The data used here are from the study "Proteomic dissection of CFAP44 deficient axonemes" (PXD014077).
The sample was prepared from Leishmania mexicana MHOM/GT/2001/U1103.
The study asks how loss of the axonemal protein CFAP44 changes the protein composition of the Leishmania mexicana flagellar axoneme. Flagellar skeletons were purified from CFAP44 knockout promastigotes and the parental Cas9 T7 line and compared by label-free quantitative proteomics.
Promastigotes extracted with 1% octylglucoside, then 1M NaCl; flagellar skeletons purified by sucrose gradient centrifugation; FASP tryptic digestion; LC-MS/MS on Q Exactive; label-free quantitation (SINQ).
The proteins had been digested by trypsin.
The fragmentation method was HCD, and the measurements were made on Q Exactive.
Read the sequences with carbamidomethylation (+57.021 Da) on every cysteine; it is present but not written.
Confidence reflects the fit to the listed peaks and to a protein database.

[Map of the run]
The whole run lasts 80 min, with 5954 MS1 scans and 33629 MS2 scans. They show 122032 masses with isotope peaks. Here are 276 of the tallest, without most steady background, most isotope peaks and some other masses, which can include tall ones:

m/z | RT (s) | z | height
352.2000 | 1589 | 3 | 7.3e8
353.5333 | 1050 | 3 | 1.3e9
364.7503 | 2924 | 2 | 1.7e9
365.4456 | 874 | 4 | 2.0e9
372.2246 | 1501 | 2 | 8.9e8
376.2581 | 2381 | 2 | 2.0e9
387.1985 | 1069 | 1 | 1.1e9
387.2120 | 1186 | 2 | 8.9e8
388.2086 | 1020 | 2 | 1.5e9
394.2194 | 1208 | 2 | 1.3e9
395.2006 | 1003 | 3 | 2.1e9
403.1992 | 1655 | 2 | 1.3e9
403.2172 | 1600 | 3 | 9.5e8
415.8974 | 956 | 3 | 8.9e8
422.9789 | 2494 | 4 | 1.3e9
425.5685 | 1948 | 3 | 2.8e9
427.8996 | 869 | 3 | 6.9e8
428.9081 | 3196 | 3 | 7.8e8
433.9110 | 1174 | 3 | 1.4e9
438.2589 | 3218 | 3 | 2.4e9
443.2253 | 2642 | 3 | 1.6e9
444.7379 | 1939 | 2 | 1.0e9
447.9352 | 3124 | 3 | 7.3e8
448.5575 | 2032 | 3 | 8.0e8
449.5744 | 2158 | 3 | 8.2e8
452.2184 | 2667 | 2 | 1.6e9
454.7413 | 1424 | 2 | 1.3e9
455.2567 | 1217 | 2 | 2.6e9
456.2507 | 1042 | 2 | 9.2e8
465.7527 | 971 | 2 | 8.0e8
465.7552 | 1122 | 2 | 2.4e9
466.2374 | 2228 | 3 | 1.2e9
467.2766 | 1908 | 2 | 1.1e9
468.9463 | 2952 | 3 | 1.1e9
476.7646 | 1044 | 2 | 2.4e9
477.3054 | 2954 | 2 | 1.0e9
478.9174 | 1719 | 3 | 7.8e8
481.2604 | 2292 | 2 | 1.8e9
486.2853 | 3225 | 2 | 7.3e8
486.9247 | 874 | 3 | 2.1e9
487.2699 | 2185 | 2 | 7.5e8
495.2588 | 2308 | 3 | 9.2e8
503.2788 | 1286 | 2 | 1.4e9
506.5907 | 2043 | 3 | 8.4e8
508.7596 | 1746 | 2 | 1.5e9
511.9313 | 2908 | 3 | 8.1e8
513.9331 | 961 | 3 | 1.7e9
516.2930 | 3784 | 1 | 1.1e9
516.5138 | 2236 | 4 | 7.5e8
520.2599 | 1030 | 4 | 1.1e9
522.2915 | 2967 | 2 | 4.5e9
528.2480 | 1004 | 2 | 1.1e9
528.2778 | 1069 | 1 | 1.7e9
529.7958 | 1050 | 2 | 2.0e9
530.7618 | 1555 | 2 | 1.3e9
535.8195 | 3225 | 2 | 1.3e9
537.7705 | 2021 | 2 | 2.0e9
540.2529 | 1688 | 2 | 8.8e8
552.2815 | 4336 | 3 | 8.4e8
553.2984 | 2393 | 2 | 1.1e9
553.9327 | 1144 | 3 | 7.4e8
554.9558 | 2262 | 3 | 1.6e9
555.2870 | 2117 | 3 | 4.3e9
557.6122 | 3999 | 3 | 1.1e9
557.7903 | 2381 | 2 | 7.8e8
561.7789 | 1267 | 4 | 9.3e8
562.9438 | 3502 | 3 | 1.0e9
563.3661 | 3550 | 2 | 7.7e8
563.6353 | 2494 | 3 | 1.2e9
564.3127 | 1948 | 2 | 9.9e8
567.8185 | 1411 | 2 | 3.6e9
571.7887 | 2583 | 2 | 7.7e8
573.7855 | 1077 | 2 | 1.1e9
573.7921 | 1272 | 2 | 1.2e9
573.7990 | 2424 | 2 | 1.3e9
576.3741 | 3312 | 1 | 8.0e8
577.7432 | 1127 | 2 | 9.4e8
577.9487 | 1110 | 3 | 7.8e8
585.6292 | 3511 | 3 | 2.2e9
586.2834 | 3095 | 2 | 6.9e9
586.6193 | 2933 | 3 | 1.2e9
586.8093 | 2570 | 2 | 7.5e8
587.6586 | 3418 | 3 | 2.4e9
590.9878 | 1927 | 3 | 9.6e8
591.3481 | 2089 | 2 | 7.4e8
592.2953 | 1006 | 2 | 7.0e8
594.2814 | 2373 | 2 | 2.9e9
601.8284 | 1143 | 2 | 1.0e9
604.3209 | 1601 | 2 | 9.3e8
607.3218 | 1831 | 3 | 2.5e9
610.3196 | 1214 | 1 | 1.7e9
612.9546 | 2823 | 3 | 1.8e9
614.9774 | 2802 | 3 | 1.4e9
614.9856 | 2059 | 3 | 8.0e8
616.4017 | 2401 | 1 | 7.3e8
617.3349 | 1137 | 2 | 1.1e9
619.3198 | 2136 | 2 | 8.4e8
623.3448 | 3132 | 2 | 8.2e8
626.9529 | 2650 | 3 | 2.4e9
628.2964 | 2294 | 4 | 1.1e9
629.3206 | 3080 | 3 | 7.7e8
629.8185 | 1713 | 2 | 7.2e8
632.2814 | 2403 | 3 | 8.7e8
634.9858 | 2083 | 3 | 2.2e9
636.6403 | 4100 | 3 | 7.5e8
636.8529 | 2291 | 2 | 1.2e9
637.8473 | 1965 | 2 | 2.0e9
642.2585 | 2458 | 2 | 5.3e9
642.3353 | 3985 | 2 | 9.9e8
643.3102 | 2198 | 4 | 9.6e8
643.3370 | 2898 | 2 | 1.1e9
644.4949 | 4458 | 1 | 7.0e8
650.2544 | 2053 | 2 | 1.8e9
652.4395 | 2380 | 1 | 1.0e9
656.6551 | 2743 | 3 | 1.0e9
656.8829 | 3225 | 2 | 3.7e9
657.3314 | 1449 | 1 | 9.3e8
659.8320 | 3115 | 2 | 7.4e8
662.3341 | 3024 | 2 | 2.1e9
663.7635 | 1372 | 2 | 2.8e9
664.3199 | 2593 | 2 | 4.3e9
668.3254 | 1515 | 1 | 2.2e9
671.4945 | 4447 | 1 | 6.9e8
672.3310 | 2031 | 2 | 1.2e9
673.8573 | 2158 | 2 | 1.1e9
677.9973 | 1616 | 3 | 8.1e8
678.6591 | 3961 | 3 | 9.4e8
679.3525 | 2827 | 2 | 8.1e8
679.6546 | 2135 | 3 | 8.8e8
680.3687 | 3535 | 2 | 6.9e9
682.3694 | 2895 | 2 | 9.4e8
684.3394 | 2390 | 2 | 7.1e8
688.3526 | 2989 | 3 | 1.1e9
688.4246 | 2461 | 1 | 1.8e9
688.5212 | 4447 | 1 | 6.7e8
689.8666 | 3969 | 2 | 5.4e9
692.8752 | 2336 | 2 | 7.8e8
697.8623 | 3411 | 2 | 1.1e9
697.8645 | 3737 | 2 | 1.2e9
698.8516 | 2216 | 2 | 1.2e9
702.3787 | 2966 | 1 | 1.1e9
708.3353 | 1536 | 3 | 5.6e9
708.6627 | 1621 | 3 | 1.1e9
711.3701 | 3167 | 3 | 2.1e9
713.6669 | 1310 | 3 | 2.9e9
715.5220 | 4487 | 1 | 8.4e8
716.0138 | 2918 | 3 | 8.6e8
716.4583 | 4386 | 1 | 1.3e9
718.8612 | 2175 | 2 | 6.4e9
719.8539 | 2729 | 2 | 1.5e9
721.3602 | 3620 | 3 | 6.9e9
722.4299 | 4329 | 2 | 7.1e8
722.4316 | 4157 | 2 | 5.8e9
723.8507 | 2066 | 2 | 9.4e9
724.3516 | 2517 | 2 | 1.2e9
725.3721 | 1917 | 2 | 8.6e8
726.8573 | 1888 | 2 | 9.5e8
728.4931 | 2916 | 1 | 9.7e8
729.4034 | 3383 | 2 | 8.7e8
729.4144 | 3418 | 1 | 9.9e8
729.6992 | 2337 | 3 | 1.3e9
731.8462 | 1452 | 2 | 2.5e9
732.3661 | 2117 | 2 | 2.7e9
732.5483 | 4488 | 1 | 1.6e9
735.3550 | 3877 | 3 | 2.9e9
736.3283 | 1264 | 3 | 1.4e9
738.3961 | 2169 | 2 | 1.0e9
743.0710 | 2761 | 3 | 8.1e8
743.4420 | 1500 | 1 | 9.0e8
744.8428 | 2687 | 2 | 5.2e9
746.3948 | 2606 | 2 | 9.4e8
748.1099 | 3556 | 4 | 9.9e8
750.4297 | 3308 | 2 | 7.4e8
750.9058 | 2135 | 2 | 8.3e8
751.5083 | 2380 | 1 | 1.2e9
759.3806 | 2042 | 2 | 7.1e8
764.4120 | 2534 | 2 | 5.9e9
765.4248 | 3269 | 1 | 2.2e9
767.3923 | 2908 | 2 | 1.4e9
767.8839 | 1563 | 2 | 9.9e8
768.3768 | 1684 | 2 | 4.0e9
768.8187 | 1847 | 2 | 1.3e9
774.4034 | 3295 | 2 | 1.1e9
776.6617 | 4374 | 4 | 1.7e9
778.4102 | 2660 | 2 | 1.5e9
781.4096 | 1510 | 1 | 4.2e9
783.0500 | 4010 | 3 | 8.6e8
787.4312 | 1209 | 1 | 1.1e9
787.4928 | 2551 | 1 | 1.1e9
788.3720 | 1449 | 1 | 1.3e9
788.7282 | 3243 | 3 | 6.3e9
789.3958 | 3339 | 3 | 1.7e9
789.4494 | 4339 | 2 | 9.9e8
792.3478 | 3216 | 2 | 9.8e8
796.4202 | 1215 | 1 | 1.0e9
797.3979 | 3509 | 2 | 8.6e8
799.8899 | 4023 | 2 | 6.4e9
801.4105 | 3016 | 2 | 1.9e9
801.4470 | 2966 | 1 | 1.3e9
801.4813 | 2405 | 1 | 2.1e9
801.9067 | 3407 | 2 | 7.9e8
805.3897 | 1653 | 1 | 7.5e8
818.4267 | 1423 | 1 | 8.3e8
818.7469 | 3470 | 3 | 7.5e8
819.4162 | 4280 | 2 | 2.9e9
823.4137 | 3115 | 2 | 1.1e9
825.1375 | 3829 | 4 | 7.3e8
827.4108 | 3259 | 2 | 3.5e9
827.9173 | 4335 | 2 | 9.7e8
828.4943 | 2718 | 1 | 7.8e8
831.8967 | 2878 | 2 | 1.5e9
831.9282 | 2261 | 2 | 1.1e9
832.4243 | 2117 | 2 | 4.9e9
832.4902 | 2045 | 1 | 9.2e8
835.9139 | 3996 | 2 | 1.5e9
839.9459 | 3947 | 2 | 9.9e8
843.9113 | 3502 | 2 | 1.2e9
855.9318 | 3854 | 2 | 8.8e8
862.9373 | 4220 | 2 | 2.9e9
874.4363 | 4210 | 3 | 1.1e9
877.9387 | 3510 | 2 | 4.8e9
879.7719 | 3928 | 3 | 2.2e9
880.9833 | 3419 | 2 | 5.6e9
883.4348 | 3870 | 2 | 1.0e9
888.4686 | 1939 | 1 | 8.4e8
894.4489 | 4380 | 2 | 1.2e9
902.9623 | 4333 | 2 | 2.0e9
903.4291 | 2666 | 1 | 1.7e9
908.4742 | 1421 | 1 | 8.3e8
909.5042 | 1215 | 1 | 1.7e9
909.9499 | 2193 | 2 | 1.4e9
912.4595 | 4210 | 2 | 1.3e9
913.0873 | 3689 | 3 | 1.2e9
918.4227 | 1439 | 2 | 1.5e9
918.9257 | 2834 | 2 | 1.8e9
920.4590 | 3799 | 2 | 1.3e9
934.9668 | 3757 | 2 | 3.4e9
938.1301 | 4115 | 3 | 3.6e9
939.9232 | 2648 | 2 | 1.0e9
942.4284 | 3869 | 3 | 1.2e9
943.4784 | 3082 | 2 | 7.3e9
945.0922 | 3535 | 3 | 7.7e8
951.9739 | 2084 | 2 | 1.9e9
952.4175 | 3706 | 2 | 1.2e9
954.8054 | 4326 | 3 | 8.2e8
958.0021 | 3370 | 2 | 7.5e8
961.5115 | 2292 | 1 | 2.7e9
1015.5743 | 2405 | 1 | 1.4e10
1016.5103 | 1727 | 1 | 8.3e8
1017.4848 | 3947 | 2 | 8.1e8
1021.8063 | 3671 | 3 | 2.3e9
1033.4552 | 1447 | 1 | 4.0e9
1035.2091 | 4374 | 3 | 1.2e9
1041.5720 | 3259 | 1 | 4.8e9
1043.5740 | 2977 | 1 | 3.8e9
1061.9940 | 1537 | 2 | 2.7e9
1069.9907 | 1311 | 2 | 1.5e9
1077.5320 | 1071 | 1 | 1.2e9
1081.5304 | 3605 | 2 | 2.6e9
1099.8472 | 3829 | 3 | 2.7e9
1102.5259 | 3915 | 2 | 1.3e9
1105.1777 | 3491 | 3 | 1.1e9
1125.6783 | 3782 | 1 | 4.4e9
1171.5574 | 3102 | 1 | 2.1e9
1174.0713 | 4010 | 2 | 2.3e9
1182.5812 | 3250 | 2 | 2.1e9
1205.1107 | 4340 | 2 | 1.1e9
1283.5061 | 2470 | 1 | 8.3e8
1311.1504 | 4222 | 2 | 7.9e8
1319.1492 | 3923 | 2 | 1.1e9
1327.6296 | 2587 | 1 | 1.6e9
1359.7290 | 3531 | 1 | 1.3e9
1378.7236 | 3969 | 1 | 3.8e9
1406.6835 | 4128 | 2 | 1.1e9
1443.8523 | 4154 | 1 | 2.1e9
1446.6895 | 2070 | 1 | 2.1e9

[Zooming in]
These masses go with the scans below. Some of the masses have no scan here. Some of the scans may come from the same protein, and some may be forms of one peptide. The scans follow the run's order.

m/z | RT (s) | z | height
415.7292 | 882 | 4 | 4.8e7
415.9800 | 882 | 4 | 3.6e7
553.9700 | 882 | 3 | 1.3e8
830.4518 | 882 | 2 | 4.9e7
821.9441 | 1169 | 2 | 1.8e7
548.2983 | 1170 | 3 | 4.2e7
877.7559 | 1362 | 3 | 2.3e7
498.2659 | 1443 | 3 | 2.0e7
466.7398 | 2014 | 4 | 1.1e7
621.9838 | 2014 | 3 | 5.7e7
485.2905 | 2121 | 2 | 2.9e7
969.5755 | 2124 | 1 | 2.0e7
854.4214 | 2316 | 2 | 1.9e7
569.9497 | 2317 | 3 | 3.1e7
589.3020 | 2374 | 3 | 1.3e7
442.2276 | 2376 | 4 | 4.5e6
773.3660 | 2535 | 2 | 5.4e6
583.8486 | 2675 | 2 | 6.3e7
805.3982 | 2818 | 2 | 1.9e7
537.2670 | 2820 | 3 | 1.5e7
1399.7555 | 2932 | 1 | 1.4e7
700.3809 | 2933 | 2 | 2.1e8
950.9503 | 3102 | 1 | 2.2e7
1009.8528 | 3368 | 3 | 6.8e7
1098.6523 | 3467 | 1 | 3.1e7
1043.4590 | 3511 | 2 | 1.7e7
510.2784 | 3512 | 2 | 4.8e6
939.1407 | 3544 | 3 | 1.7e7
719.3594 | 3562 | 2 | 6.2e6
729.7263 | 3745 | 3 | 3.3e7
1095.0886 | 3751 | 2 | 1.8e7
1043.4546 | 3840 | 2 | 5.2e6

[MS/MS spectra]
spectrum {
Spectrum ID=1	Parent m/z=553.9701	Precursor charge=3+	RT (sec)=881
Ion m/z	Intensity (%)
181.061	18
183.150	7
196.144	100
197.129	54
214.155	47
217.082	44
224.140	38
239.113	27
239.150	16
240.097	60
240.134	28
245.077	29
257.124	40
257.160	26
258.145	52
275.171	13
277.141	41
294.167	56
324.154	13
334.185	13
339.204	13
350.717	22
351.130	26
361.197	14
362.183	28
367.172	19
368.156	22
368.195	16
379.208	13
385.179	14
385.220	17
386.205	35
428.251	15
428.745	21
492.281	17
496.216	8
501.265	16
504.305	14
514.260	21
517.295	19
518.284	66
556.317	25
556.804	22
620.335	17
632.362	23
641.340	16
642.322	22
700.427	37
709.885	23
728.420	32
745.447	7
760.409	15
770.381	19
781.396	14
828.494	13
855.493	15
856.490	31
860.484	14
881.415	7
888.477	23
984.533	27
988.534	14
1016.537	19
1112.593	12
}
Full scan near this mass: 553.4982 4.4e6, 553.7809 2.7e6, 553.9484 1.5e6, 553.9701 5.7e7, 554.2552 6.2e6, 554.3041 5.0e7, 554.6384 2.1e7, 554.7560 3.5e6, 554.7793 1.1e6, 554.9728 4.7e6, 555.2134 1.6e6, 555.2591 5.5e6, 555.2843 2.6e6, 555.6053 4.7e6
Leading candidate: QLHRPLQQQQQQK 90%
From: Uncharacterized protein (LMXM_22_1280, E9AVW0)
Peaks accounted for:
214.16  a2
224.14  b2-H2O
257.12  internal-QQ
257.16  y2-H2O
258.15  y2-NH3
275.17  y2
294.17  internal-HR
339.20  internal-PLQ
361.20  b3-H2O
362.18  b3-NH3
379.21  b3
385.22  y3-H2O
386.21  y3-NH3
428.25  b7-H2O++
428.75  b7-NH3++
492.28  b8-H2O++
504.31  internal-LHRP
514.26  y4-NH3
517.30  b4-H2O
518.28  b4-NH3
556.80  b9-NH3++
620.34  b10-H2O++
632.36  b5
642.32  y5-NH3
709.89  y11++
728.42  b6-NH3
745.45  b6
770.38  y6-NH3
855.49  b7-H2O
984.53  b8-NH3
1112.59  b9-NH3

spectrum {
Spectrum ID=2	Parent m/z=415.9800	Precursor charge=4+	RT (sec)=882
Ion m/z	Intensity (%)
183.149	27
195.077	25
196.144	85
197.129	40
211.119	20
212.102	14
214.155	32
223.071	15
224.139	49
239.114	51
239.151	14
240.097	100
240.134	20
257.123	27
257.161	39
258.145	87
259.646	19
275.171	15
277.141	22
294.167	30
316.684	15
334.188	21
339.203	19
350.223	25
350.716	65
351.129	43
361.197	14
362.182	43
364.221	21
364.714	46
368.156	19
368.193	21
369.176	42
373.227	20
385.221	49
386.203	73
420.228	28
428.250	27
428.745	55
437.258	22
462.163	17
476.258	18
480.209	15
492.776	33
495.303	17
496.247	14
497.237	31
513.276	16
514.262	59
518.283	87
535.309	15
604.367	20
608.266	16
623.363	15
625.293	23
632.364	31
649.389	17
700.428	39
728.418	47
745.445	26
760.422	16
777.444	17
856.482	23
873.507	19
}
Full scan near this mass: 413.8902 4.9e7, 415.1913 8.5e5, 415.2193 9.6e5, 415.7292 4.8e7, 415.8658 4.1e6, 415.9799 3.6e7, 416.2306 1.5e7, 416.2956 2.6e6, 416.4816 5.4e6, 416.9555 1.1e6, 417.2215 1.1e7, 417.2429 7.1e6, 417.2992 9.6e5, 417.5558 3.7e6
Leading candidate: QLHRPLQQQQQQK picked at isotope +1 55%; else QLHRPLQQQ(+0.98)QQQK 10%; else QLHRPLQQ(+0.98)QQQQK 5%
A deamidated peptide is hard to tell from a heavier isotope of the unmodified one.
From: Uncharacterized protein (LMXM_22_1280, E9AVW0), if the peptide is right
Fragments explained for the first candidate:
214.16  a2
224.14  b2-H2O
257.12  internal-QQ
257.16  y2-H2O
258.15  y2-NH3
259.65  b4-NH3++
275.17  y2
294.17  internal-HR
316.68  b5++
339.20  internal-PLQ
361.20  b3-H2O
362.18  b3-NH3
364.22  b6-H2O++
364.71  b6-NH3++
373.23  b6++
385.22  y3-H2O
386.20  y3-NH3
428.25  b7-H2O++
428.75  b7-NH3++
437.26  b7++
492.78  b8-NH3++
495.30  internal-RPLQ
513.28  y4-H2O
514.26  y4-NH3
518.28  b4-NH3
535.31  b4
604.37  a5
632.36  b5
728.42  b6-NH3
745.45  b6
856.48  b7-NH3
873.51  b7

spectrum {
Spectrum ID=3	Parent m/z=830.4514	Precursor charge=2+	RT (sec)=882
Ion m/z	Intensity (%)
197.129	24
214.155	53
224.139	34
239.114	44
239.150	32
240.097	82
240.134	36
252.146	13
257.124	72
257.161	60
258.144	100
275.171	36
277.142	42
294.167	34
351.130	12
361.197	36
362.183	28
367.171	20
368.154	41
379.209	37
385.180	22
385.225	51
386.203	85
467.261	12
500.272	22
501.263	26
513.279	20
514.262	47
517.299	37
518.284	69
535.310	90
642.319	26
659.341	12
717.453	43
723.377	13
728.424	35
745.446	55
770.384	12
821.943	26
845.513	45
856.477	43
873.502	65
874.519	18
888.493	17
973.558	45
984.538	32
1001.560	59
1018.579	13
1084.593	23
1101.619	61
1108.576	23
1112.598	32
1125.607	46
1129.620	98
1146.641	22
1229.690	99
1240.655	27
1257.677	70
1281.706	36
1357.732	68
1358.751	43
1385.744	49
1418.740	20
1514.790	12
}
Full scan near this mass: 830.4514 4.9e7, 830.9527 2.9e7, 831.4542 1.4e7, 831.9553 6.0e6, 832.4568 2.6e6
Same neutral mass as scan 1, in a different charge state and at about the same time. The peaks in common include that scan's b3, b6 and y2.
Leading candidate: QLHRPLQQQQQQK 90%
From: Uncharacterized protein (LMXM_22_1280, E9AVW0)
Peaks accounted for:
214.16  a2
224.14  b2-H2O
257.12  internal-QQ
257.16  y2-H2O
258.14  y2-NH3
275.17  y2
294.17  internal-HR
361.20  b3-H2O
362.18  b3-NH3
379.21  b3
385.18  internal-QQQ
386.20  y3-NH3
467.26  internal-PLQQ
513.28  y4-H2O
514.26  y4-NH3
517.30  b4-H2O
518.28  b4-NH3
535.31  b4
642.32  y5-NH3
659.34  y5
717.45  a6
723.38  internal-PLQQQQ
728.42  b6-NH3
745.45  b6
770.38  y6-NH3
821.94  precursor-NH3++
845.51  a7
856.48  b7-NH3
873.50  b7
984.54  b8-NH3
1001.56  b8
1101.62  a9
1108.58  y9-NH3
1112.60  b9-NH3
1125.61  y9
1129.62  b9
1229.69  a10
1240.66  b10-NH3
1257.68  b10
1281.71  y10
1385.74  b11
1418.74  y11

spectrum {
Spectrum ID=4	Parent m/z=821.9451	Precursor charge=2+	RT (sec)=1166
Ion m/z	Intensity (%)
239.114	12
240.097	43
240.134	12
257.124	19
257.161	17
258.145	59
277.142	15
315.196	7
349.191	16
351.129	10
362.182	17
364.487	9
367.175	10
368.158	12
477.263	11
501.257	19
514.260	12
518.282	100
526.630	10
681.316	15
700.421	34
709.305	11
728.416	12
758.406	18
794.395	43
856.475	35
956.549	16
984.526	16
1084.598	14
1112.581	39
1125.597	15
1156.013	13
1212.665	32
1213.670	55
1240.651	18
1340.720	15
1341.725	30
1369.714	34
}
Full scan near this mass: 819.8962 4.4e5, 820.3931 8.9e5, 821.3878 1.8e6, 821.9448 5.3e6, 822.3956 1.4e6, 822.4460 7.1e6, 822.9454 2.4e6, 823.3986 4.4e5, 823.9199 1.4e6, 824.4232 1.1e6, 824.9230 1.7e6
Against scan 3, this peptide measures about 17.01 Da lighter. The peaks in common include that scan's y9. Moved by the same mass: that scan's b6 to 728.42, b7 to 856.48, b8 to 984.53, b10 to 1240.65.
Leading candidate: (-17.03)-QLHRPLQQQQQQK 99%
From: Uncharacterized protein (LMXM_22_1280, E9AVW0)
Peaks accounted for:
257.16  y2-H2O
258.15  y2-NH3
362.18  b3
501.26  b4-NH3
514.26  y4-NH3
518.28  b4
700.42  a6
728.42  b6
856.48  b7
984.53  b8
1084.60  a9
1112.58  b9
1125.60  y9
1240.65  b10

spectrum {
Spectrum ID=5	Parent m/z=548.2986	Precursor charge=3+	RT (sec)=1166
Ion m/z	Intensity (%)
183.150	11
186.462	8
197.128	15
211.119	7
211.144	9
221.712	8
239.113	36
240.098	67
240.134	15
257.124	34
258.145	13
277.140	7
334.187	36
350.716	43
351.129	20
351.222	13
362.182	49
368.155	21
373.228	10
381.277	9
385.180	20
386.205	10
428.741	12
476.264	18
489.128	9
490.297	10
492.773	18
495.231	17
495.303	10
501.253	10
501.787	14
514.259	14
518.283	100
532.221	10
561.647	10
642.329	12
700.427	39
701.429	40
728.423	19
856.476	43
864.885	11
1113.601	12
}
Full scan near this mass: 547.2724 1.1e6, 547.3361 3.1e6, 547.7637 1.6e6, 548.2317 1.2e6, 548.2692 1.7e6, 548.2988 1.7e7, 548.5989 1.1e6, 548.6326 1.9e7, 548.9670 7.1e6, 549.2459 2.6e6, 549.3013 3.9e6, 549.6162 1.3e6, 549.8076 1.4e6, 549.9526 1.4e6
Same neutral mass as scan 4, in a different charge state and at about the same time. Recurring here: that scan's b3, b4, b6 and b7.
Leading candidate: (-17.03)-QLHRPLQQQQQQK 90%
From: Uncharacterized protein (LMXM_22_1280, E9AVW0)
Peaks accounted for:
197.13  a2
258.15  y2-NH3
334.19  a3
362.18  b3
385.18  internal-QQQ
386.21  y3-NH3
428.74  b7++
492.77  b8++
495.30  internal-RPLQ
501.25  b4-NH3
514.26  y4-NH3
518.28  b4
642.33  y5-NH3
700.43  a6
728.42  b6
856.48  b7

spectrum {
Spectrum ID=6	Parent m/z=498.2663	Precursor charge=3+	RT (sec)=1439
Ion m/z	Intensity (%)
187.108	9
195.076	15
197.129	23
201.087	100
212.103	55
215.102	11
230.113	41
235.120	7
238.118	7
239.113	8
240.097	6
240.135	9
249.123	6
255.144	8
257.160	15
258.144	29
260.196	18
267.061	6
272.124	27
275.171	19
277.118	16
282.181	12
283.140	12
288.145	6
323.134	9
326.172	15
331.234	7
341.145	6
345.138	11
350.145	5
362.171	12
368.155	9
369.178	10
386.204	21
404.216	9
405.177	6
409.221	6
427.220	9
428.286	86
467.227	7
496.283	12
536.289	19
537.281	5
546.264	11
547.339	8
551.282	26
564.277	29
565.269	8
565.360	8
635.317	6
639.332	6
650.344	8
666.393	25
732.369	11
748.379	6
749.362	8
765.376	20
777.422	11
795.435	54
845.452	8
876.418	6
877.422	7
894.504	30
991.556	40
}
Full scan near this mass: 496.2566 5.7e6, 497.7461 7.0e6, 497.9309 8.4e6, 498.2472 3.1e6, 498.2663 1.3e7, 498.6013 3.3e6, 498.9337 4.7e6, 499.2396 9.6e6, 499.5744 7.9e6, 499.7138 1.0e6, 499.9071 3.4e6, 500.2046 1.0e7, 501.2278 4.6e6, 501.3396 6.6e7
Leading candidate: AEAASAPVETHPALK picked at isotope +1 99%
From: Uncharacterized protein (LMXM_22_1280, E9AVW0)
Peaks accounted for:
201.09  b2
212.10  internal-AAS-H2O
230.11  internal-AAS
260.20  y2
272.12  b3
282.18  internal-PAL
326.17  internal-PVE
331.23  y3
350.15  internal-ETH-H2O
368.16  internal-ETH
427.22  internal-PVET
428.29  y4
467.23  internal-VETH
496.28  y9++
564.28  internal-PVETH
666.39  y6
777.42  y7-H2O
795.44  y7
894.50  y8
991.56  y9

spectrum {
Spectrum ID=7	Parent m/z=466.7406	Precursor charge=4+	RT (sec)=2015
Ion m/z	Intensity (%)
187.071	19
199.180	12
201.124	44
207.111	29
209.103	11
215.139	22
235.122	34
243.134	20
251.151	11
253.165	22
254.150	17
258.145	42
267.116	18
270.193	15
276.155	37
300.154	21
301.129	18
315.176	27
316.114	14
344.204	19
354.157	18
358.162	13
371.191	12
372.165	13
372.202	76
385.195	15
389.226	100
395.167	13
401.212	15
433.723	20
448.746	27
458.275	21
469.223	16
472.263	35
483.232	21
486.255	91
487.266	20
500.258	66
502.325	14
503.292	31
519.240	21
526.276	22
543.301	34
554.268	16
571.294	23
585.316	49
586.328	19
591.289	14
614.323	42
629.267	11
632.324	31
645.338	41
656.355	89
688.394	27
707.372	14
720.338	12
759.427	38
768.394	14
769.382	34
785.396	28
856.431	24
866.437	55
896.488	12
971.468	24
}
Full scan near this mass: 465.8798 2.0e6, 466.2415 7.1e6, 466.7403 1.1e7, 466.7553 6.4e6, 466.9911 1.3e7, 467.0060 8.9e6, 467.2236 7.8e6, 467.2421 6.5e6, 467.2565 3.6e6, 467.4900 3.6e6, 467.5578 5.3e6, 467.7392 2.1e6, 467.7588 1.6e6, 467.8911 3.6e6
Leading candidate: RTGGQAYAYHAGELLEK 99%
From: Uncharacterized protein (LMXM_22_1280, E9AVW0)
Peaks accounted for:
258.15  y2-H2O
276.16  y2
300.15  internal-GEL
315.18  b3
344.20  a4
371.19  internal-AGEL
372.17  internal-AYH
372.20  b4
395.17  internal-HAGE
448.75  y8++
472.26  a5
483.23  b5-NH3
500.26  b5
502.33  y4
543.30  a6
554.27  b6-NH3
571.29  b6
688.39  y6
759.43  y7
896.49  y8

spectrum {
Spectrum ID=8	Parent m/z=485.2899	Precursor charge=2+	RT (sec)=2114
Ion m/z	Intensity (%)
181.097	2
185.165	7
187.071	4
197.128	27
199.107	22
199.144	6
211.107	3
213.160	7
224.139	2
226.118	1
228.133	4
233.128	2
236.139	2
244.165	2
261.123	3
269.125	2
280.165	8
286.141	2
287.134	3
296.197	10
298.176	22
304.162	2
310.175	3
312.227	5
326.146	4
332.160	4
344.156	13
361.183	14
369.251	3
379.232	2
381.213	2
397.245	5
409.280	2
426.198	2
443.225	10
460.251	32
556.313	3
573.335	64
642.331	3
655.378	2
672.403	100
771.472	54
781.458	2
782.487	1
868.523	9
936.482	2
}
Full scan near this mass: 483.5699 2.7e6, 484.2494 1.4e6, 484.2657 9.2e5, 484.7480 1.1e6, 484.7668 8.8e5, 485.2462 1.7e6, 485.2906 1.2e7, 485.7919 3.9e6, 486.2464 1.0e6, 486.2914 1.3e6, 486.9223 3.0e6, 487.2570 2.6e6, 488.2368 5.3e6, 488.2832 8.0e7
Leading candidate: TPVVIVGER 99%
From: Uncharacterized protein (LMXM_22_1280, E9AVW0)
Peaks accounted for:
181.10  b2-H2O
185.17  internal-VI-CO
187.07  internal-GE
197.13  internal-PV
199.11  b2
199.14  internal-VV
213.16  internal-VI
280.17  b3-H2O
286.14  internal-VGE
287.13  y2-NH3
296.20  internal-PVV
298.18  b3
304.16  y2
312.23  internal-VVI
344.16  y3-NH3
361.18  y3
369.25  a4
379.23  b4-H2O
397.25  b4
409.28  internal-PVVI
443.23  y4-NH3
460.25  y4
556.31  y5-NH3
573.34  y5
655.38  y6-NH3
672.40  y6
771.47  y7
868.52  y8

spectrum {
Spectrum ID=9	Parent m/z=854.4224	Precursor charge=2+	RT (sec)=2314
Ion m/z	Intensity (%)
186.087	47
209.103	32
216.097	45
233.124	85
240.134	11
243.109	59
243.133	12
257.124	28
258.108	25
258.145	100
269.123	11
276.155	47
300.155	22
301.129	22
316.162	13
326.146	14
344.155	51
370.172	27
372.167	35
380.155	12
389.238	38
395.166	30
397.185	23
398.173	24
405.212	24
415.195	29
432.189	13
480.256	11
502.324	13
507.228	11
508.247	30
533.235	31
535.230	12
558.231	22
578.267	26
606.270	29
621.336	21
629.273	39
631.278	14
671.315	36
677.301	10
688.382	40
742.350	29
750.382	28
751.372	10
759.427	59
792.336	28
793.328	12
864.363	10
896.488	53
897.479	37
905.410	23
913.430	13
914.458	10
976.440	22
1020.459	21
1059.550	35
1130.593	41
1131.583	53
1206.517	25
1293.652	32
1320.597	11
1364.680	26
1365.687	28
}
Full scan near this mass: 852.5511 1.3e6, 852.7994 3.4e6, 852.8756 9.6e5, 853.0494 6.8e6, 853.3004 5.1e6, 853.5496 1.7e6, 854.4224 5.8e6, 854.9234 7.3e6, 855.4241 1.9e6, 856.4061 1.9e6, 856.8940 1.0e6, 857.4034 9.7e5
Relative to scan 7, this peptide measures about 156.10 Da lighter. Recurring here: scan 7's y2, y4, y6, y7 and y8. Shifted by that mass: that scan's b4 to 216.10 (b3 here), b5 to 344.16 (b4 here), b6 to 415.20 (b5 here).
Leading candidate: TGGQAYAYHAGELLEK 99%
From: Uncharacterized protein (LMXM_22_1280, E9AVW0)
Peaks accounted for:
186.09  internal-GQ
209.10  internal-HA
216.10  b3
243.11  internal-GGQ
243.13  internal-EL
257.12  internal-GQA
258.11  internal-AGE
258.15  y2-H2O
276.16  y2
300.16  internal-GEL
301.13  internal-YH
316.16  a4
326.15  b4-H2O
344.16  b4
372.17  internal-AYH
389.24  y3
395.17  internal-HAGE
397.19  b5-H2O
398.17  b5-NH3
415.20  b5
502.32  y4
535.23  internal-YAYH
578.27  b6
631.28  b7-H2O
688.38  y6
759.43  y7
896.49  y8
1020.46  b10
1059.55  y9
1130.59  y10
1206.52  b12
1293.65  y11
1364.68  y12
1365.69  y12 M+1

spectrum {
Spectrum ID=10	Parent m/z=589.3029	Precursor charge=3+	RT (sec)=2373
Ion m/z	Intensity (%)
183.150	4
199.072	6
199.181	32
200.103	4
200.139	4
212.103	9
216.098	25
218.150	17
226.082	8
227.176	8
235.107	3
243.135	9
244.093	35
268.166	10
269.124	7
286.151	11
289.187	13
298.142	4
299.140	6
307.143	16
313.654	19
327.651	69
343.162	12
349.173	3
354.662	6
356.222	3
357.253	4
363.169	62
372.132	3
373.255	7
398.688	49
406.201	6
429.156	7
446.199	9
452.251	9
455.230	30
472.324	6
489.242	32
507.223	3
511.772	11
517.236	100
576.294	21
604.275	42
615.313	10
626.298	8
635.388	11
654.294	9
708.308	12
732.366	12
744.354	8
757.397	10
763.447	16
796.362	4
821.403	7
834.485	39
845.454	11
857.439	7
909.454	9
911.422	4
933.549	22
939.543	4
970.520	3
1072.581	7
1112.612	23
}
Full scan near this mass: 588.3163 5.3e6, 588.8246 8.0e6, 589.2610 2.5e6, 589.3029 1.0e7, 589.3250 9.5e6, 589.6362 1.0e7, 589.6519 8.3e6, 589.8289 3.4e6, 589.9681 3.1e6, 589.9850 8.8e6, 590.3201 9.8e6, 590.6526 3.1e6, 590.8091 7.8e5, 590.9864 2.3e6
Leading candidate: RDSSAHAALLEYYAAK 99%
From: Uncharacterized protein (LMXM_22_1280, E9AVW0)
Peaks accounted for:
199.18  internal-LL-CO
200.14  y2-H2O
218.15  y2
227.18  internal-LL
235.11  internal-YA
243.14  internal-LE
289.19  y3
327.65  b6++
363.17  b7++
398.69  b8++
446.20  b4
452.25  y4
455.23  b9++
489.24  a5
511.77  b10++
517.24  b5
576.29  b11++
615.31  y5
626.30  a6
654.29  b6
708.31  b7-NH3
744.35  y6
796.36  b8
857.44  y7
909.45  b9
970.52  y8

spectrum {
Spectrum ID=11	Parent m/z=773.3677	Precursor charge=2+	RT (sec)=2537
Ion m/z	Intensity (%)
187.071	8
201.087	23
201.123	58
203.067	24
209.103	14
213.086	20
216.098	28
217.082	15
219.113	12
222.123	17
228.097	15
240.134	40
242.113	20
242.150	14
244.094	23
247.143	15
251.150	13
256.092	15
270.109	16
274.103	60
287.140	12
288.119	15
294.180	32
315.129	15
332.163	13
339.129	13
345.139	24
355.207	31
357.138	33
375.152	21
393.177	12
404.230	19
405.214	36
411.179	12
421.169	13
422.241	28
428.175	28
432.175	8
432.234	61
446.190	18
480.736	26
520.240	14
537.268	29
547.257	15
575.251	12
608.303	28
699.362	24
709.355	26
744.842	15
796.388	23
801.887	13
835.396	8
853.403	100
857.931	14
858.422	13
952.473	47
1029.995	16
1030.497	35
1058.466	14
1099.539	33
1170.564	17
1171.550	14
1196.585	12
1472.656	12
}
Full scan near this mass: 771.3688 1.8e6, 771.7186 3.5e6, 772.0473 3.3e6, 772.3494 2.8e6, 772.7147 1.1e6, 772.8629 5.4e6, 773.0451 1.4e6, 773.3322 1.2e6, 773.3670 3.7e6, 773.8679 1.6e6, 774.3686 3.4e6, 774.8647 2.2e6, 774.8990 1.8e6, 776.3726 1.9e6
Leading candidate: TASDAFVGSTADQFK picked at isotope +1 99%
From: Uncharacterized protein (LMXM_30_2080, E9B207)
Peaks accounted for:
242.11  b3-H2O
256.09  internal-ASD-H2O
270.11  internal-TAD-H2O
274.10  internal-ASD
288.12  internal-TAD
294.18  y2
315.13  internal-ADQ
345.14  internal-ASDA
357.14  b4-H2O
375.15  b4
404.23  y3-H2O
405.21  y3-NH3
421.17  internal-SDAF
422.24  y3
428.18  b5-H2O
446.19  b5
520.24  y4-NH3
537.27  y4
575.25  b6-H2O
608.30  y5
709.36  y6
796.39  y7
835.40  y8-H2O
853.40  y8
952.47  y9
1099.54  y10
1170.56  y11

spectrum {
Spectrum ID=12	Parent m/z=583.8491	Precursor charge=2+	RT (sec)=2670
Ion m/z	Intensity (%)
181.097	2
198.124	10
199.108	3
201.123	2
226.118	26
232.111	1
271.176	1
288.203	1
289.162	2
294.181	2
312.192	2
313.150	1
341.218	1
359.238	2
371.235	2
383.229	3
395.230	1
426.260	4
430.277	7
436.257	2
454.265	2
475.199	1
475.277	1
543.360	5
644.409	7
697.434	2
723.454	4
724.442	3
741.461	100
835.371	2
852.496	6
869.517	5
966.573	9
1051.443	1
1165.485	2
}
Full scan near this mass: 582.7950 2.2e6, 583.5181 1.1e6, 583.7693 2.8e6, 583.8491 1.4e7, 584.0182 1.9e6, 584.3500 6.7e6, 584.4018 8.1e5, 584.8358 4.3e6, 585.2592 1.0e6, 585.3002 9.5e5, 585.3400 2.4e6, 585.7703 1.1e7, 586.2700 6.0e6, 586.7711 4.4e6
Leading candidate: LSPQPTIAALR 99%
From: Uncharacterized protein (LMXM_22_1280, E9AVW0)
Peaks accounted for:
181.10  internal-PT-H2O
198.12  internal-PQ-CO
199.11  internal-PT
201.12  b2
226.12  internal-PQ
271.18  y2-NH3
288.20  y2
294.18  internal-PTI-H2O
312.19  internal-PTI
313.15  internal-SPQ
359.24  y3
371.24  y7++
383.23  internal-PTIA
426.26  y8-H2O++
430.28  y4
454.27  internal-PTIAA
475.28  y9-NH3++
543.36  y5
644.41  y6
723.45  y7-H2O
741.46  y7
852.50  y8-NH3
869.52  y8
966.57  y9

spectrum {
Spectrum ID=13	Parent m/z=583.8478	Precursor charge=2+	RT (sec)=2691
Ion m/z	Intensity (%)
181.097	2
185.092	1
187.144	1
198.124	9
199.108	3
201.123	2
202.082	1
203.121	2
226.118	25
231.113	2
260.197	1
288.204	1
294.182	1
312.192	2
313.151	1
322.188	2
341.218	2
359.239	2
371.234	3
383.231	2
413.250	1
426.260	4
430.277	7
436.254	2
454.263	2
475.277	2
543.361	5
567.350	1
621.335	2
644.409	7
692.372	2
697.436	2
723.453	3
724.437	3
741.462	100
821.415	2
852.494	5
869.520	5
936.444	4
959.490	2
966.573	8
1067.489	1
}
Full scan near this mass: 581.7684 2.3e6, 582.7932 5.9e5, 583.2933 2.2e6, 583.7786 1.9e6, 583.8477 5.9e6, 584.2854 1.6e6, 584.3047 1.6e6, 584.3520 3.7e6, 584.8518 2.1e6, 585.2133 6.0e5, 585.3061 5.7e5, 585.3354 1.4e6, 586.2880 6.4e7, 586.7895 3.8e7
The same precursor as scan 12 and at about the same time. The peaks in common include that scan's y3, y4, y5, y6, y7, y7++, y8 and y9.
Leading candidate: LSPQPTIAALR 99%
From: Uncharacterized protein (LMXM_22_1280, E9AVW0)
Peaks accounted for:
181.10  internal-PT-H2O
185.09  internal-SP
198.12  internal-PQ-CO
199.11  internal-PT
201.12  b2
226.12  internal-PQ
288.20  y2
294.18  internal-PTI-H2O
312.19  internal-PTI
313.15  internal-SPQ
359.24  y3
371.23  y7++
383.23  internal-PTIA
413.25  y4-NH3
426.26  y8-H2O++
430.28  y4
454.26  internal-PTIAA
475.28  y9-NH3++
543.36  y5
567.35  internal-PTIAAL
644.41  y6
723.45  y7-H2O
724.44  y7-NH3
741.46  y7
852.49  y8-NH3
869.52  y8
966.57  y9

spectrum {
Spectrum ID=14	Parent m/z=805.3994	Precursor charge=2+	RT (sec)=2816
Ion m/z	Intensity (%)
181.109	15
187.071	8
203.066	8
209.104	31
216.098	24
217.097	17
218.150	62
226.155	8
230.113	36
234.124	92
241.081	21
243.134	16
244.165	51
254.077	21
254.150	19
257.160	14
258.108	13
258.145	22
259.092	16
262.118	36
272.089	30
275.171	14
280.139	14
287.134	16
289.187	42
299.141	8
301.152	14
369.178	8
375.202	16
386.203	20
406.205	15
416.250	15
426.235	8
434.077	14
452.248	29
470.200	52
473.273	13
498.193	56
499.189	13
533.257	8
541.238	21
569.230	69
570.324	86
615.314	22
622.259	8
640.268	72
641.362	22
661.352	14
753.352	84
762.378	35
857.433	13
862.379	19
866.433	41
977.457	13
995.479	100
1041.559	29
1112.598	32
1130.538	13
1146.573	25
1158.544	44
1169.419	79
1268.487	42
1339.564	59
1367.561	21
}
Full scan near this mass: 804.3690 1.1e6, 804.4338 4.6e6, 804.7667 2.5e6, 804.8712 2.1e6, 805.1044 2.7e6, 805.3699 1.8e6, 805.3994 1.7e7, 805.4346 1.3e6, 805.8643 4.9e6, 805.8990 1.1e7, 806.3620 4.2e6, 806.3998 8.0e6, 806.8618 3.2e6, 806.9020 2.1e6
Against scan 10, this peptide measures about 156.10 Da lighter. Recurring here: scan 10's y2, y3, y4, y5 and y7. Shifted by that mass: that scan's b6 to 498.19 (b5 here), b8 to 640.27 (b7 here), b9 to 753.35 (b8 here).
Leading candidate: DSSAHAALLEYYAAK 99%
From: Uncharacterized protein (LMXM_22_1280, E9AVW0)
Peaks accounted for:
203.07  b2
218.15  y2
272.09  b3-H2O
280.14  internal-AHA
289.19  y3
452.25  y4
470.20  a5
498.19  b5
541.24  a6
569.23  b6
615.31  y5
622.26  b7-H2O
640.27  b7
753.35  b8
857.43  y7
866.43  b9
995.48  b10
1041.56  y9
1112.60  y10
1158.54  b11

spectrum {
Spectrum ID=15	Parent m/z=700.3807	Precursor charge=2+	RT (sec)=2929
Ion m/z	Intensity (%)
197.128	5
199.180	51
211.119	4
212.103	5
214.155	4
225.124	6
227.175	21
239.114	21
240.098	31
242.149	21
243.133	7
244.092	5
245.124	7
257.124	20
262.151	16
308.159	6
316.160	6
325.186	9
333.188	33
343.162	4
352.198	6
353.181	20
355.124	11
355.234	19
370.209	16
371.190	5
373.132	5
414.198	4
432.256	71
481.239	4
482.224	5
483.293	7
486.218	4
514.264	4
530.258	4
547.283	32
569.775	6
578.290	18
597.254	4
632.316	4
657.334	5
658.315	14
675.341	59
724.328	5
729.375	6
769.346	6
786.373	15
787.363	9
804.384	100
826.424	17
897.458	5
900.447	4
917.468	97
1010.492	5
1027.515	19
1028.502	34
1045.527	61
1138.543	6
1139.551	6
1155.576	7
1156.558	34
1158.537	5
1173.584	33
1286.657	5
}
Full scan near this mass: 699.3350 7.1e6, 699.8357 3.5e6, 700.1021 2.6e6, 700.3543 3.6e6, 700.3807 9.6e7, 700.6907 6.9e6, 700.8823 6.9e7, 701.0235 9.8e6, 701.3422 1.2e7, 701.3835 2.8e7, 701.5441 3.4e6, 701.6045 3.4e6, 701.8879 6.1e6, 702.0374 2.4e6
Leading candidate: LLQQLEQDVASR 99%
From: Uncharacterized protein (LMXM_22_1280, E9AVW0)
Peaks accounted for:
199.18  a2
214.16  internal-LQ-CO
225.12  internal-LE-H2O
227.18  b2
242.15  internal-LQ
243.13  internal-LE
244.09  internal-QD
245.12  y2-NH3
257.12  internal-QQ
262.15  y2
316.16  y3-NH3
333.19  y3
343.16  internal-QDV
353.18  internal-QLE-H2O
355.12  internal-EQD-H2O
355.23  b3
370.21  internal-LQQ
371.19  internal-QLE
373.13  internal-EQD
414.20  internal-QDVA
432.26  y4
483.29  b4
486.22  internal-LEQD
514.26  y9-H2O++
530.26  y5-NH3
547.28  y5
578.29  y10-H2O++
657.33  y6-H2O
658.32  y6-NH3
675.34  y6
786.37  y7-H2O
787.36  y7-NH3
804.38  y7
900.45  y8-NH3
917.47  y8
1027.52  y9-H2O
1028.50  y9-NH3
1045.53  y9
1155.58  y10-H2O
1156.56  y10-NH3
1173.58  y10
1286.66  y11
Further peaks fit a co-eluting peptide: STAAALPSTGAFQAPPPQTMR, 3+, precursor 700.69. Ions: y5 632.32, y6 729.38, y7 826.42, y8 897.46

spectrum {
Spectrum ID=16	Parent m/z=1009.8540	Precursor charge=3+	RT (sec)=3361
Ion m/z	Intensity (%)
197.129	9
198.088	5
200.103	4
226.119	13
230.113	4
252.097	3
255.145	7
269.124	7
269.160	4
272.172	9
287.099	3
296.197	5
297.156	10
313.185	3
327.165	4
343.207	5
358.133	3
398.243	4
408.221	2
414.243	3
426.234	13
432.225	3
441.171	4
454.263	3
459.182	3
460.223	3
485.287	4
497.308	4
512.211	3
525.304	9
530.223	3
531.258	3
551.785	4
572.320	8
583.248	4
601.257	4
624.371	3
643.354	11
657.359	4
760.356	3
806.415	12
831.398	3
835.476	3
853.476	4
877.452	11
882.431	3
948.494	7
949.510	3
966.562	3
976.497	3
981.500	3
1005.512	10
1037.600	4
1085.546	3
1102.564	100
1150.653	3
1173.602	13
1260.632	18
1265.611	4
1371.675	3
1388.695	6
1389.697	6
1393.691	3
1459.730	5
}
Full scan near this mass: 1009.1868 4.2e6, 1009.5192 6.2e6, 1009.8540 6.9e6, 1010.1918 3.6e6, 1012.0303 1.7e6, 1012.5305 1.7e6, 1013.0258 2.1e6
Leading candidate: TGAPVVGTGLLAGGGDTAAAQSAPGAAYASAAAPR picked at isotope +2 99%
From: Uncharacterized protein (LMXM_22_1280, E9AVW0)
Peaks accounted for:
197.13  internal-PV
200.10  internal-AQ
226.12  internal-GAP
230.11  b3
255.15  y2-NH3
272.17  y2
287.10  internal-GGGD
296.20  internal-PVV
297.16  internal-APGA
327.17  b4
343.21  y3
398.24  a5
408.22  b5-H2O
414.24  y4
426.23  b5
454.26  internal-PVVGT
485.29  y5
497.31  a6
525.30  b6
531.26  internal-PGAAYA
551.79  y12++
572.32  y6
643.35  y7
806.42  y8
853.48  b10
877.45  y9
948.49  y10
966.56  b11
1005.51  y11
1037.60  b12
1085.55  y12-NH3
1102.56  y12
1173.60  y13
1260.63  y14
1371.68  y15-NH3
1388.70  y15
1389.70  y15 M+1
1459.73  y16

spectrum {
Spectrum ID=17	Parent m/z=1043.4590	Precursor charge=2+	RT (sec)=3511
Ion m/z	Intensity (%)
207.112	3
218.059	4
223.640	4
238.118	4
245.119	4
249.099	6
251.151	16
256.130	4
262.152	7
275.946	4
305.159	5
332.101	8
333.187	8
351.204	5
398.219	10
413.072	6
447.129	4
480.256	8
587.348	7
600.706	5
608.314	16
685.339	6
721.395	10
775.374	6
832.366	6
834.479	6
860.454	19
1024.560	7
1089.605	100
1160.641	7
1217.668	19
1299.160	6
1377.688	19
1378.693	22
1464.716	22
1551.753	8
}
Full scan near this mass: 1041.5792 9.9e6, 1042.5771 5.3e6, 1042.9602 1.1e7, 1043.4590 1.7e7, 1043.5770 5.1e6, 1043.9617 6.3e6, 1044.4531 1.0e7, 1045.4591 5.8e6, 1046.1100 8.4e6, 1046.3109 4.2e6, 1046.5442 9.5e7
Leading candidate: NGCDSSSCGAPSALLQFASR picked at isotope +1 99%
From: Uncharacterized protein (LMXM_22_1280, E9AVW0)
Peaks accounted for:
218.06  internal-GC
238.12  internal-APS-H2O
256.13  internal-APS
262.15  y2
332.10  b3
333.19  y3
447.13  b4
480.26  y4
608.31  y5
721.40  y6
834.48  y7
1089.61  y10
1160.64  y11
1217.67  y12
1377.69  y13
1378.69  y13 M+1
1464.72  y14
1551.75  y15

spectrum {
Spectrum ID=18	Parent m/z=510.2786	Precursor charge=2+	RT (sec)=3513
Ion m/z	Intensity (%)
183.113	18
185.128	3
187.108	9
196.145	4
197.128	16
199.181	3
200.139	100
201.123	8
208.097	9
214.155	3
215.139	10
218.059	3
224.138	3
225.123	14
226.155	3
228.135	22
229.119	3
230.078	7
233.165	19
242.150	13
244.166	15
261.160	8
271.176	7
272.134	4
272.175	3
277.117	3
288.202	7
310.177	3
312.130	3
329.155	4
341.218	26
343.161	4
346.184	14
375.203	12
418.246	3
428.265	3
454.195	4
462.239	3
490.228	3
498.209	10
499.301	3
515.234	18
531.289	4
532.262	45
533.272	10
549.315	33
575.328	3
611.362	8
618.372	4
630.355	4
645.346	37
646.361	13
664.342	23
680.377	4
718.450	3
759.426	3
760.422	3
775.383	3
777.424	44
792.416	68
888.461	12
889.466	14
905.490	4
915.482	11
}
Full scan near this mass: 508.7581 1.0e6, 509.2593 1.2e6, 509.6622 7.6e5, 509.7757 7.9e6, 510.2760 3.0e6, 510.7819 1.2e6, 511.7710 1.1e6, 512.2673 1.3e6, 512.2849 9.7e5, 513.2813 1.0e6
Leading candidate: NIFIWGNR 90%
From: Ethanolamine phosphotransferase (LMXM_18_0810, E9ARL8)
Peaks accounted for:
200.14  a2
228.14  b2
233.17  internal-IF-CO
261.16  internal-IF
272.13  y2-NH3
329.16  y3-NH3
346.18  y3
375.20  b3
515.23  y4-NH3
532.26  y4
645.35  y5
775.38  y6-NH3
792.42  y6
905.49  y7

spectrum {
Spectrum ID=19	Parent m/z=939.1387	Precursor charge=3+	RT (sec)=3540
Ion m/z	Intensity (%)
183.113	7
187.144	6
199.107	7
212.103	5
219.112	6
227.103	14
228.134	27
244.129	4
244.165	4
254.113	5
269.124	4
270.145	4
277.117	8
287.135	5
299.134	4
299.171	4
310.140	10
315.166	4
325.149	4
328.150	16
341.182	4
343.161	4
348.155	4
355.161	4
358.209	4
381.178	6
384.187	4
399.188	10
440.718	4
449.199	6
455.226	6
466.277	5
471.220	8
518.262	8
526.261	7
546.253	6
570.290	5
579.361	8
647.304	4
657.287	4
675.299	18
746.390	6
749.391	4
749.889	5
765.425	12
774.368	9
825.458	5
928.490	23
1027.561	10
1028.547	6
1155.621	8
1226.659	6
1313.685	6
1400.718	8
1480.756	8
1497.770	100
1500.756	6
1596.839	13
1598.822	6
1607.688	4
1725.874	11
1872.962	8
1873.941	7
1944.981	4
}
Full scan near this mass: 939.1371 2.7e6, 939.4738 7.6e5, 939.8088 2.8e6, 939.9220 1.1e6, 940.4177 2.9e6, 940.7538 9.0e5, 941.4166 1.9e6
Leading candidate: GVAASGTPETAFEVPSSAQVYGELYKR picked at isotope +1 99%
From: Uncharacterized protein (LMXM_22_1280, E9AVW0)
Peaks accounted for:
199.11  internal-TP
219.11  internal-AF
227.10  internal-PE
228.13  b3
269.12  internal-SAQ-H2O
277.12  internal-FE
287.14  internal-SAQ
299.17  b4
310.14  internal-TPE-H2O
328.15  internal-TPE
343.16  internal-SGTP
348.16  internal-AFE
399.19  internal-PETA
466.28  y3
471.22  internal-PSSAQ
526.26  b7-H2O
546.25  internal-PETAF
570.29  internal-PSSAQV
579.36  y4
675.30  internal-PETAFE
749.39  y13++
749.89  y13++ M+1
765.43  y6
928.49  y7
1027.56  y8
1155.62  y9
1226.66  y10
1313.69  y11
1400.72  y12
1480.76  y13-NH3
1497.77  y13
1596.84  y14
1725.87  y15
1872.96  y16

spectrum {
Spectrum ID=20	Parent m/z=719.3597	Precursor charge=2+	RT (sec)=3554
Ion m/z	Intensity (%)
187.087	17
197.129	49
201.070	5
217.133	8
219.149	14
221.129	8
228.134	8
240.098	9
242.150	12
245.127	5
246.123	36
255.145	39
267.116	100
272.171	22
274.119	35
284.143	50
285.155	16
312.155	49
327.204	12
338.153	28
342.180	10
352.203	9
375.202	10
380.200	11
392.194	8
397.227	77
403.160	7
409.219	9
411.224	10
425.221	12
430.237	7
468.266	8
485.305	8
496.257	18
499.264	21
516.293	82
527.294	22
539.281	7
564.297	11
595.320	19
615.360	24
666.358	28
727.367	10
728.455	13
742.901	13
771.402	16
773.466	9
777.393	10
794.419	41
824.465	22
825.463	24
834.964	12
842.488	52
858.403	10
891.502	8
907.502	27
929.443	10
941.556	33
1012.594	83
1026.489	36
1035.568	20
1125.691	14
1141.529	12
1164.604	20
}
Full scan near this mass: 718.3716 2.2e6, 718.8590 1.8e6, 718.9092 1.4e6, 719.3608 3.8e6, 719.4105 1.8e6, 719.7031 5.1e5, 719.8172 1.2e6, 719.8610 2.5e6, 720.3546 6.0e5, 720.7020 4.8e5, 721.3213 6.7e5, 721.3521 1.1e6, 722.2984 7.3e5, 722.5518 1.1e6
Leading candidate: SWEQLQASVFSR 99%
From: Uncharacterized protein (LMXM_30_2080, E9B207)
Peaks accounted for:
245.13  y2-NH3
246.12  a2
274.12  b2
392.19  y3-NH3
403.16  b3
409.22  y3
595.32  y5
666.36  y6
777.39  y7-NH3
794.42  y7
907.50  y8
1035.57  y9
1164.60  y10

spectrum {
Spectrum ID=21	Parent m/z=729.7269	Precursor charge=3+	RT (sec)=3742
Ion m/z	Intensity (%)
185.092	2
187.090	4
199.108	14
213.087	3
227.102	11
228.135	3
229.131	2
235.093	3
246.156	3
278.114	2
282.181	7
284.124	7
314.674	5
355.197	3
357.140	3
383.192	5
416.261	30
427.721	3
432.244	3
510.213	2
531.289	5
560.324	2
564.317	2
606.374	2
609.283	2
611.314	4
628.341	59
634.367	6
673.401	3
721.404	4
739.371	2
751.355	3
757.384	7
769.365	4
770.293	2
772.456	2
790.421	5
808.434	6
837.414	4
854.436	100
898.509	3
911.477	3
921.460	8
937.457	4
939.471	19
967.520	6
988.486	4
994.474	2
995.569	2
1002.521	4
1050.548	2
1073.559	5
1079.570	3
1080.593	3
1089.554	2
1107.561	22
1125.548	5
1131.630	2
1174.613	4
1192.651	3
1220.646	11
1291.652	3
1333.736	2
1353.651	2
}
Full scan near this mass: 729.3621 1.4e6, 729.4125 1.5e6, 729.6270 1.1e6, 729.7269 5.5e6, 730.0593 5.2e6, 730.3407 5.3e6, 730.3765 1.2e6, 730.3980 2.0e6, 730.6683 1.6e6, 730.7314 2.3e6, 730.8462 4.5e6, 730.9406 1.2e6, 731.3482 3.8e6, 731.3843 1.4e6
Leading candidate: GIGGLVHSSMPALLPEPDAVAR 99%
From: Uncharacterized protein (LMXM_22_1280, E9AVW0)
Peaks accounted for:
185.09  internal-PD-CO
199.11  internal-PE-CO
213.09  internal-PD
227.10  internal-PE
228.14  b3
229.13  y2-NH3
246.16  y2
282.18  internal-PAL
284.12  internal-PDA
314.67  y6++
383.19  internal-PDAV
416.26  y4
427.72  y8++
531.29  y5
606.37  a7
611.31  y6-NH3
628.34  y6
634.37  b7
721.40  b8
739.37  y7-H2O
757.38  y7
790.42  b9-H2O
808.43  b9
837.41  y8-NH3
854.44  y8
911.48  a10
921.46  b10-H2O
939.47  b10
967.52  y9
1079.57  a12
1089.55  b12-H2O
1107.56  b12
1192.65  a13
1220.65  b13
1333.74  b14

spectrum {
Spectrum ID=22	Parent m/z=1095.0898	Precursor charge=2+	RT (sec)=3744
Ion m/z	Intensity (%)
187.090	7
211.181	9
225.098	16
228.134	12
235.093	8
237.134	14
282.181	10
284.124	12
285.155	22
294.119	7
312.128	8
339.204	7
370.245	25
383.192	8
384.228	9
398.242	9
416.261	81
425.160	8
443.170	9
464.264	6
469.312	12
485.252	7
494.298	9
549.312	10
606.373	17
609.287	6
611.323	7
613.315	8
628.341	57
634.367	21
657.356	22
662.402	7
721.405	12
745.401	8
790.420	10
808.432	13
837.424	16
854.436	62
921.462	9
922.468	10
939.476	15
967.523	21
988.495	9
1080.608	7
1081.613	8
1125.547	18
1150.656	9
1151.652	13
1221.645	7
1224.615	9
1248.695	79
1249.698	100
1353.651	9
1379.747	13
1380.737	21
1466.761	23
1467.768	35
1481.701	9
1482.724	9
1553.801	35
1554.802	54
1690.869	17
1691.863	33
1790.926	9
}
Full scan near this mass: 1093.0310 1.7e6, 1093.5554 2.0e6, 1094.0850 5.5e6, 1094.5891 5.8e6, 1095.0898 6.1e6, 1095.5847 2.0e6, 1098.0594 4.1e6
Leading candidate: GIGGLVHSSMPALLPEPDAVAR picked at isotope +2 99%
From: Uncharacterized protein (LMXM_22_1280, E9AVW0)
Peaks accounted for:
225.10  internal-HS
228.13  b3
237.13  internal-VH
282.18  internal-PAL
284.12  internal-PDA
285.16  b4
294.12  internal-HSS-H2O
312.13  internal-HSS
370.25  a5
383.19  internal-PDAV
398.24  b5
416.26  y4
443.17  internal-HSSM
606.37  a7
609.29  internal-PEPDAV
611.32  y6-NH3
628.34  y6
634.37  b7
721.41  b8
790.42  b9-H2O
808.43  b9
854.44  y8
921.46  b10-H2O
922.47  b10-H2O M+1
939.48  b10
967.52  y9
1080.61  y10
1081.61  y10 M+1
1151.65  y11
1248.70  y12
1249.70  y12 M+1
1379.75  y13
1466.76  y14
1467.77  y14 M+1
1553.80  y15
1554.80  y15 M+1
1690.87  y16
1691.86  y16 M+1

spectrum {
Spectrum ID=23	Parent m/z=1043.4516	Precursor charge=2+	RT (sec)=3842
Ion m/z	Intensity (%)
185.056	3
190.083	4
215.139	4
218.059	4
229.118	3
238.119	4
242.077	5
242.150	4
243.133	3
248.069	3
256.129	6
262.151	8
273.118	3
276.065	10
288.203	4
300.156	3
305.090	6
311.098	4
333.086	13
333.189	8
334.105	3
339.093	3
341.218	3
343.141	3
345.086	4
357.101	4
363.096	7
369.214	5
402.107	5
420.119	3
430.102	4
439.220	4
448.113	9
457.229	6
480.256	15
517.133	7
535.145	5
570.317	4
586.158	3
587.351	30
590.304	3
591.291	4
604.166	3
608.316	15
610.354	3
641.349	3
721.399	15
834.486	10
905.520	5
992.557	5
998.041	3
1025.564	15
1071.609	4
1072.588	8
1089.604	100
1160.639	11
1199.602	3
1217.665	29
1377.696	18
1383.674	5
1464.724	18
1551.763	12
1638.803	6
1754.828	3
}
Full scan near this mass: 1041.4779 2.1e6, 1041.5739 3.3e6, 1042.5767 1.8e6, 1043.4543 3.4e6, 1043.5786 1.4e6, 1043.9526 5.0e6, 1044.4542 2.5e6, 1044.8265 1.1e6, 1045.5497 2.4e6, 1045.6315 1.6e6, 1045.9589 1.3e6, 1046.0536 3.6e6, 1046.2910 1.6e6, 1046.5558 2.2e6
Leading candidate: N(+0.98)GCDSSSCGAPSALLQFASR 98%
From: Uncharacterized protein (LMXM_22_1280, E9AVW0)
Peaks accounted for:
218.06  internal-GC
238.12  internal-APS-H2O
242.15  internal-LQ
248.07  internal-SC
256.13  internal-APS
262.15  y2
276.07  internal-CD
305.09  a3
333.09  b3
333.19  y3
345.09  internal-CDS-H2O
363.10  internal-CDS
369.21  internal-PSAL
420.12  a4
430.10  b4-H2O
448.11  b4
480.26  y4
517.13  b5-H2O
535.15  b5
590.30  y5-H2O
591.29  y5-NH3
604.17  b6-H2O
608.32  y5
610.35  internal-PSALLQ
721.40  y6
834.49  y7
905.52  y8
992.56  y9
1072.59  y10-NH3
1089.60  y10
1160.64  y11
1217.67  y12
1377.70  y13
1464.72  y14
1551.76  y15
1638.80  y16

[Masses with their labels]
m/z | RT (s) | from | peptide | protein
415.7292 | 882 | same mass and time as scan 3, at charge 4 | QLHRPLQQQQQQK | Uncharacterized protein (E9AVW0)
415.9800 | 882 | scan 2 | QLHRPLQQQQQQK picked at isotope +1 (uncertain) | Uncharacterized protein (E9AVW0), if the peptide is right
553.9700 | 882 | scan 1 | QLHRPLQQQQQQK | Uncharacterized protein (E9AVW0)
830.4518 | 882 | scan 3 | QLHRPLQQQQQQK | Uncharacterized protein (E9AVW0)
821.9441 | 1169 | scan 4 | (-17.03)-QLHRPLQQQQQQK | Uncharacterized protein (E9AVW0)
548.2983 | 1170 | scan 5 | (-17.03)-QLHRPLQQQQQQK | Uncharacterized protein (E9AVW0)
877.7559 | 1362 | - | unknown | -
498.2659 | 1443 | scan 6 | AEAASAPVETHPALK picked at isotope +1 | Uncharacterized protein (E9AVW0)
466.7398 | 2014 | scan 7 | RTGGQAYAYHAGELLEK | Uncharacterized protein (E9AVW0)
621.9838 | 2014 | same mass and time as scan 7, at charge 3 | RTGGQAYAYHAGELLEK | Uncharacterized protein (E9AVW0)
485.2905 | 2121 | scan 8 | TPVVIVGER | Uncharacterized protein (E9AVW0)
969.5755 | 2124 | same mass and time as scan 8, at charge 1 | TPVVIVGER | Uncharacterized protein (E9AVW0)
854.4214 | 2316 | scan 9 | TGGQAYAYHAGELLEK | Uncharacterized protein (E9AVW0)
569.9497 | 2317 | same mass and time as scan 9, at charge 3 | TGGQAYAYHAGELLEK | Uncharacterized protein (E9AVW0)
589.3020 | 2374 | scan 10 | RDSSAHAALLEYYAAK | Uncharacterized protein (E9AVW0)
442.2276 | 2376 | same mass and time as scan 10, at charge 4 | RDSSAHAALLEYYAAK | Uncharacterized protein (E9AVW0)
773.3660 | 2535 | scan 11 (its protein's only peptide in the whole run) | TASDAFVGSTADQFK picked at isotope +1 | Uncharacterized protein (E9B207) (rests on one peptide)
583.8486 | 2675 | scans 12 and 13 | LSPQPTIAALR | Uncharacterized protein (E9AVW0)
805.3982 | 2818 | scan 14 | DSSAHAALLEYYAAK | Uncharacterized protein (E9AVW0)
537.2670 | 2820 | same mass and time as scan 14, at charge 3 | DSSAHAALLEYYAAK | Uncharacterized protein (E9AVW0)
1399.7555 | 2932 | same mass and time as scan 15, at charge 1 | LLQQLEQDVASR | Uncharacterized protein (E9AVW0)
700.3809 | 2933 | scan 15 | LLQQLEQDVASR | Uncharacterized protein (E9AVW0)
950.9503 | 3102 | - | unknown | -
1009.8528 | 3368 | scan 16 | TGAPVVGTGLLAGGGDTAAAQSAPGAAYASAAAPR picked at isotope +2 | Uncharacterized protein (E9AVW0)
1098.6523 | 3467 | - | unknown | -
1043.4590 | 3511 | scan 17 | NGCDSSSCGAPSALLQFASR picked at isotope +1 | Uncharacterized protein (E9AVW0)
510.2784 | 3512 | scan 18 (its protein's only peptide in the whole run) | NIFIWGNR | Ethanolamine phosphotransferase (E9ARL8) (rests on one peptide)
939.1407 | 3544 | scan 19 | GVAASGTPETAFEVPSSAQVYGELYKR picked at isotope +1 | Uncharacterized protein (E9AVW0)
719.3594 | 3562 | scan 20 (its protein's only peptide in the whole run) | SWEQLQASVFSR | Uncharacterized protein (E9B207) (rests on one peptide)
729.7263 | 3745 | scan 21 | GIGGLVHSSMPALLPEPDAVAR | Uncharacterized protein (E9AVW0)
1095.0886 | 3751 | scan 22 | GIGGLVHSSMPALLPEPDAVAR picked at isotope +2 | Uncharacterized protein (E9AVW0)
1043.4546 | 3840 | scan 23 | N(+0.98)GCDSSSCGAPSALLQFASR | Uncharacterized protein (E9AVW0)

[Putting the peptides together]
- Scans 1, 3, 4, 5, 6, 7, 8, 9, 10, 12, 13, 14, 15, 16, 17, 19, 21, 22 and 23: 13 peptides of Uncharacterized protein (LMXM_22_1280, E9AVW0). These scans cover residues 24-92, 177-267 and 307-342 of its 389 residues. Scan 2 may belong here too.
- Scans 11 and 20: 2 peptides of Uncharacterized protein (LMXM_30_2080, E9B207). These scans cover residues 439-450 and 588-602 of its 807 residues.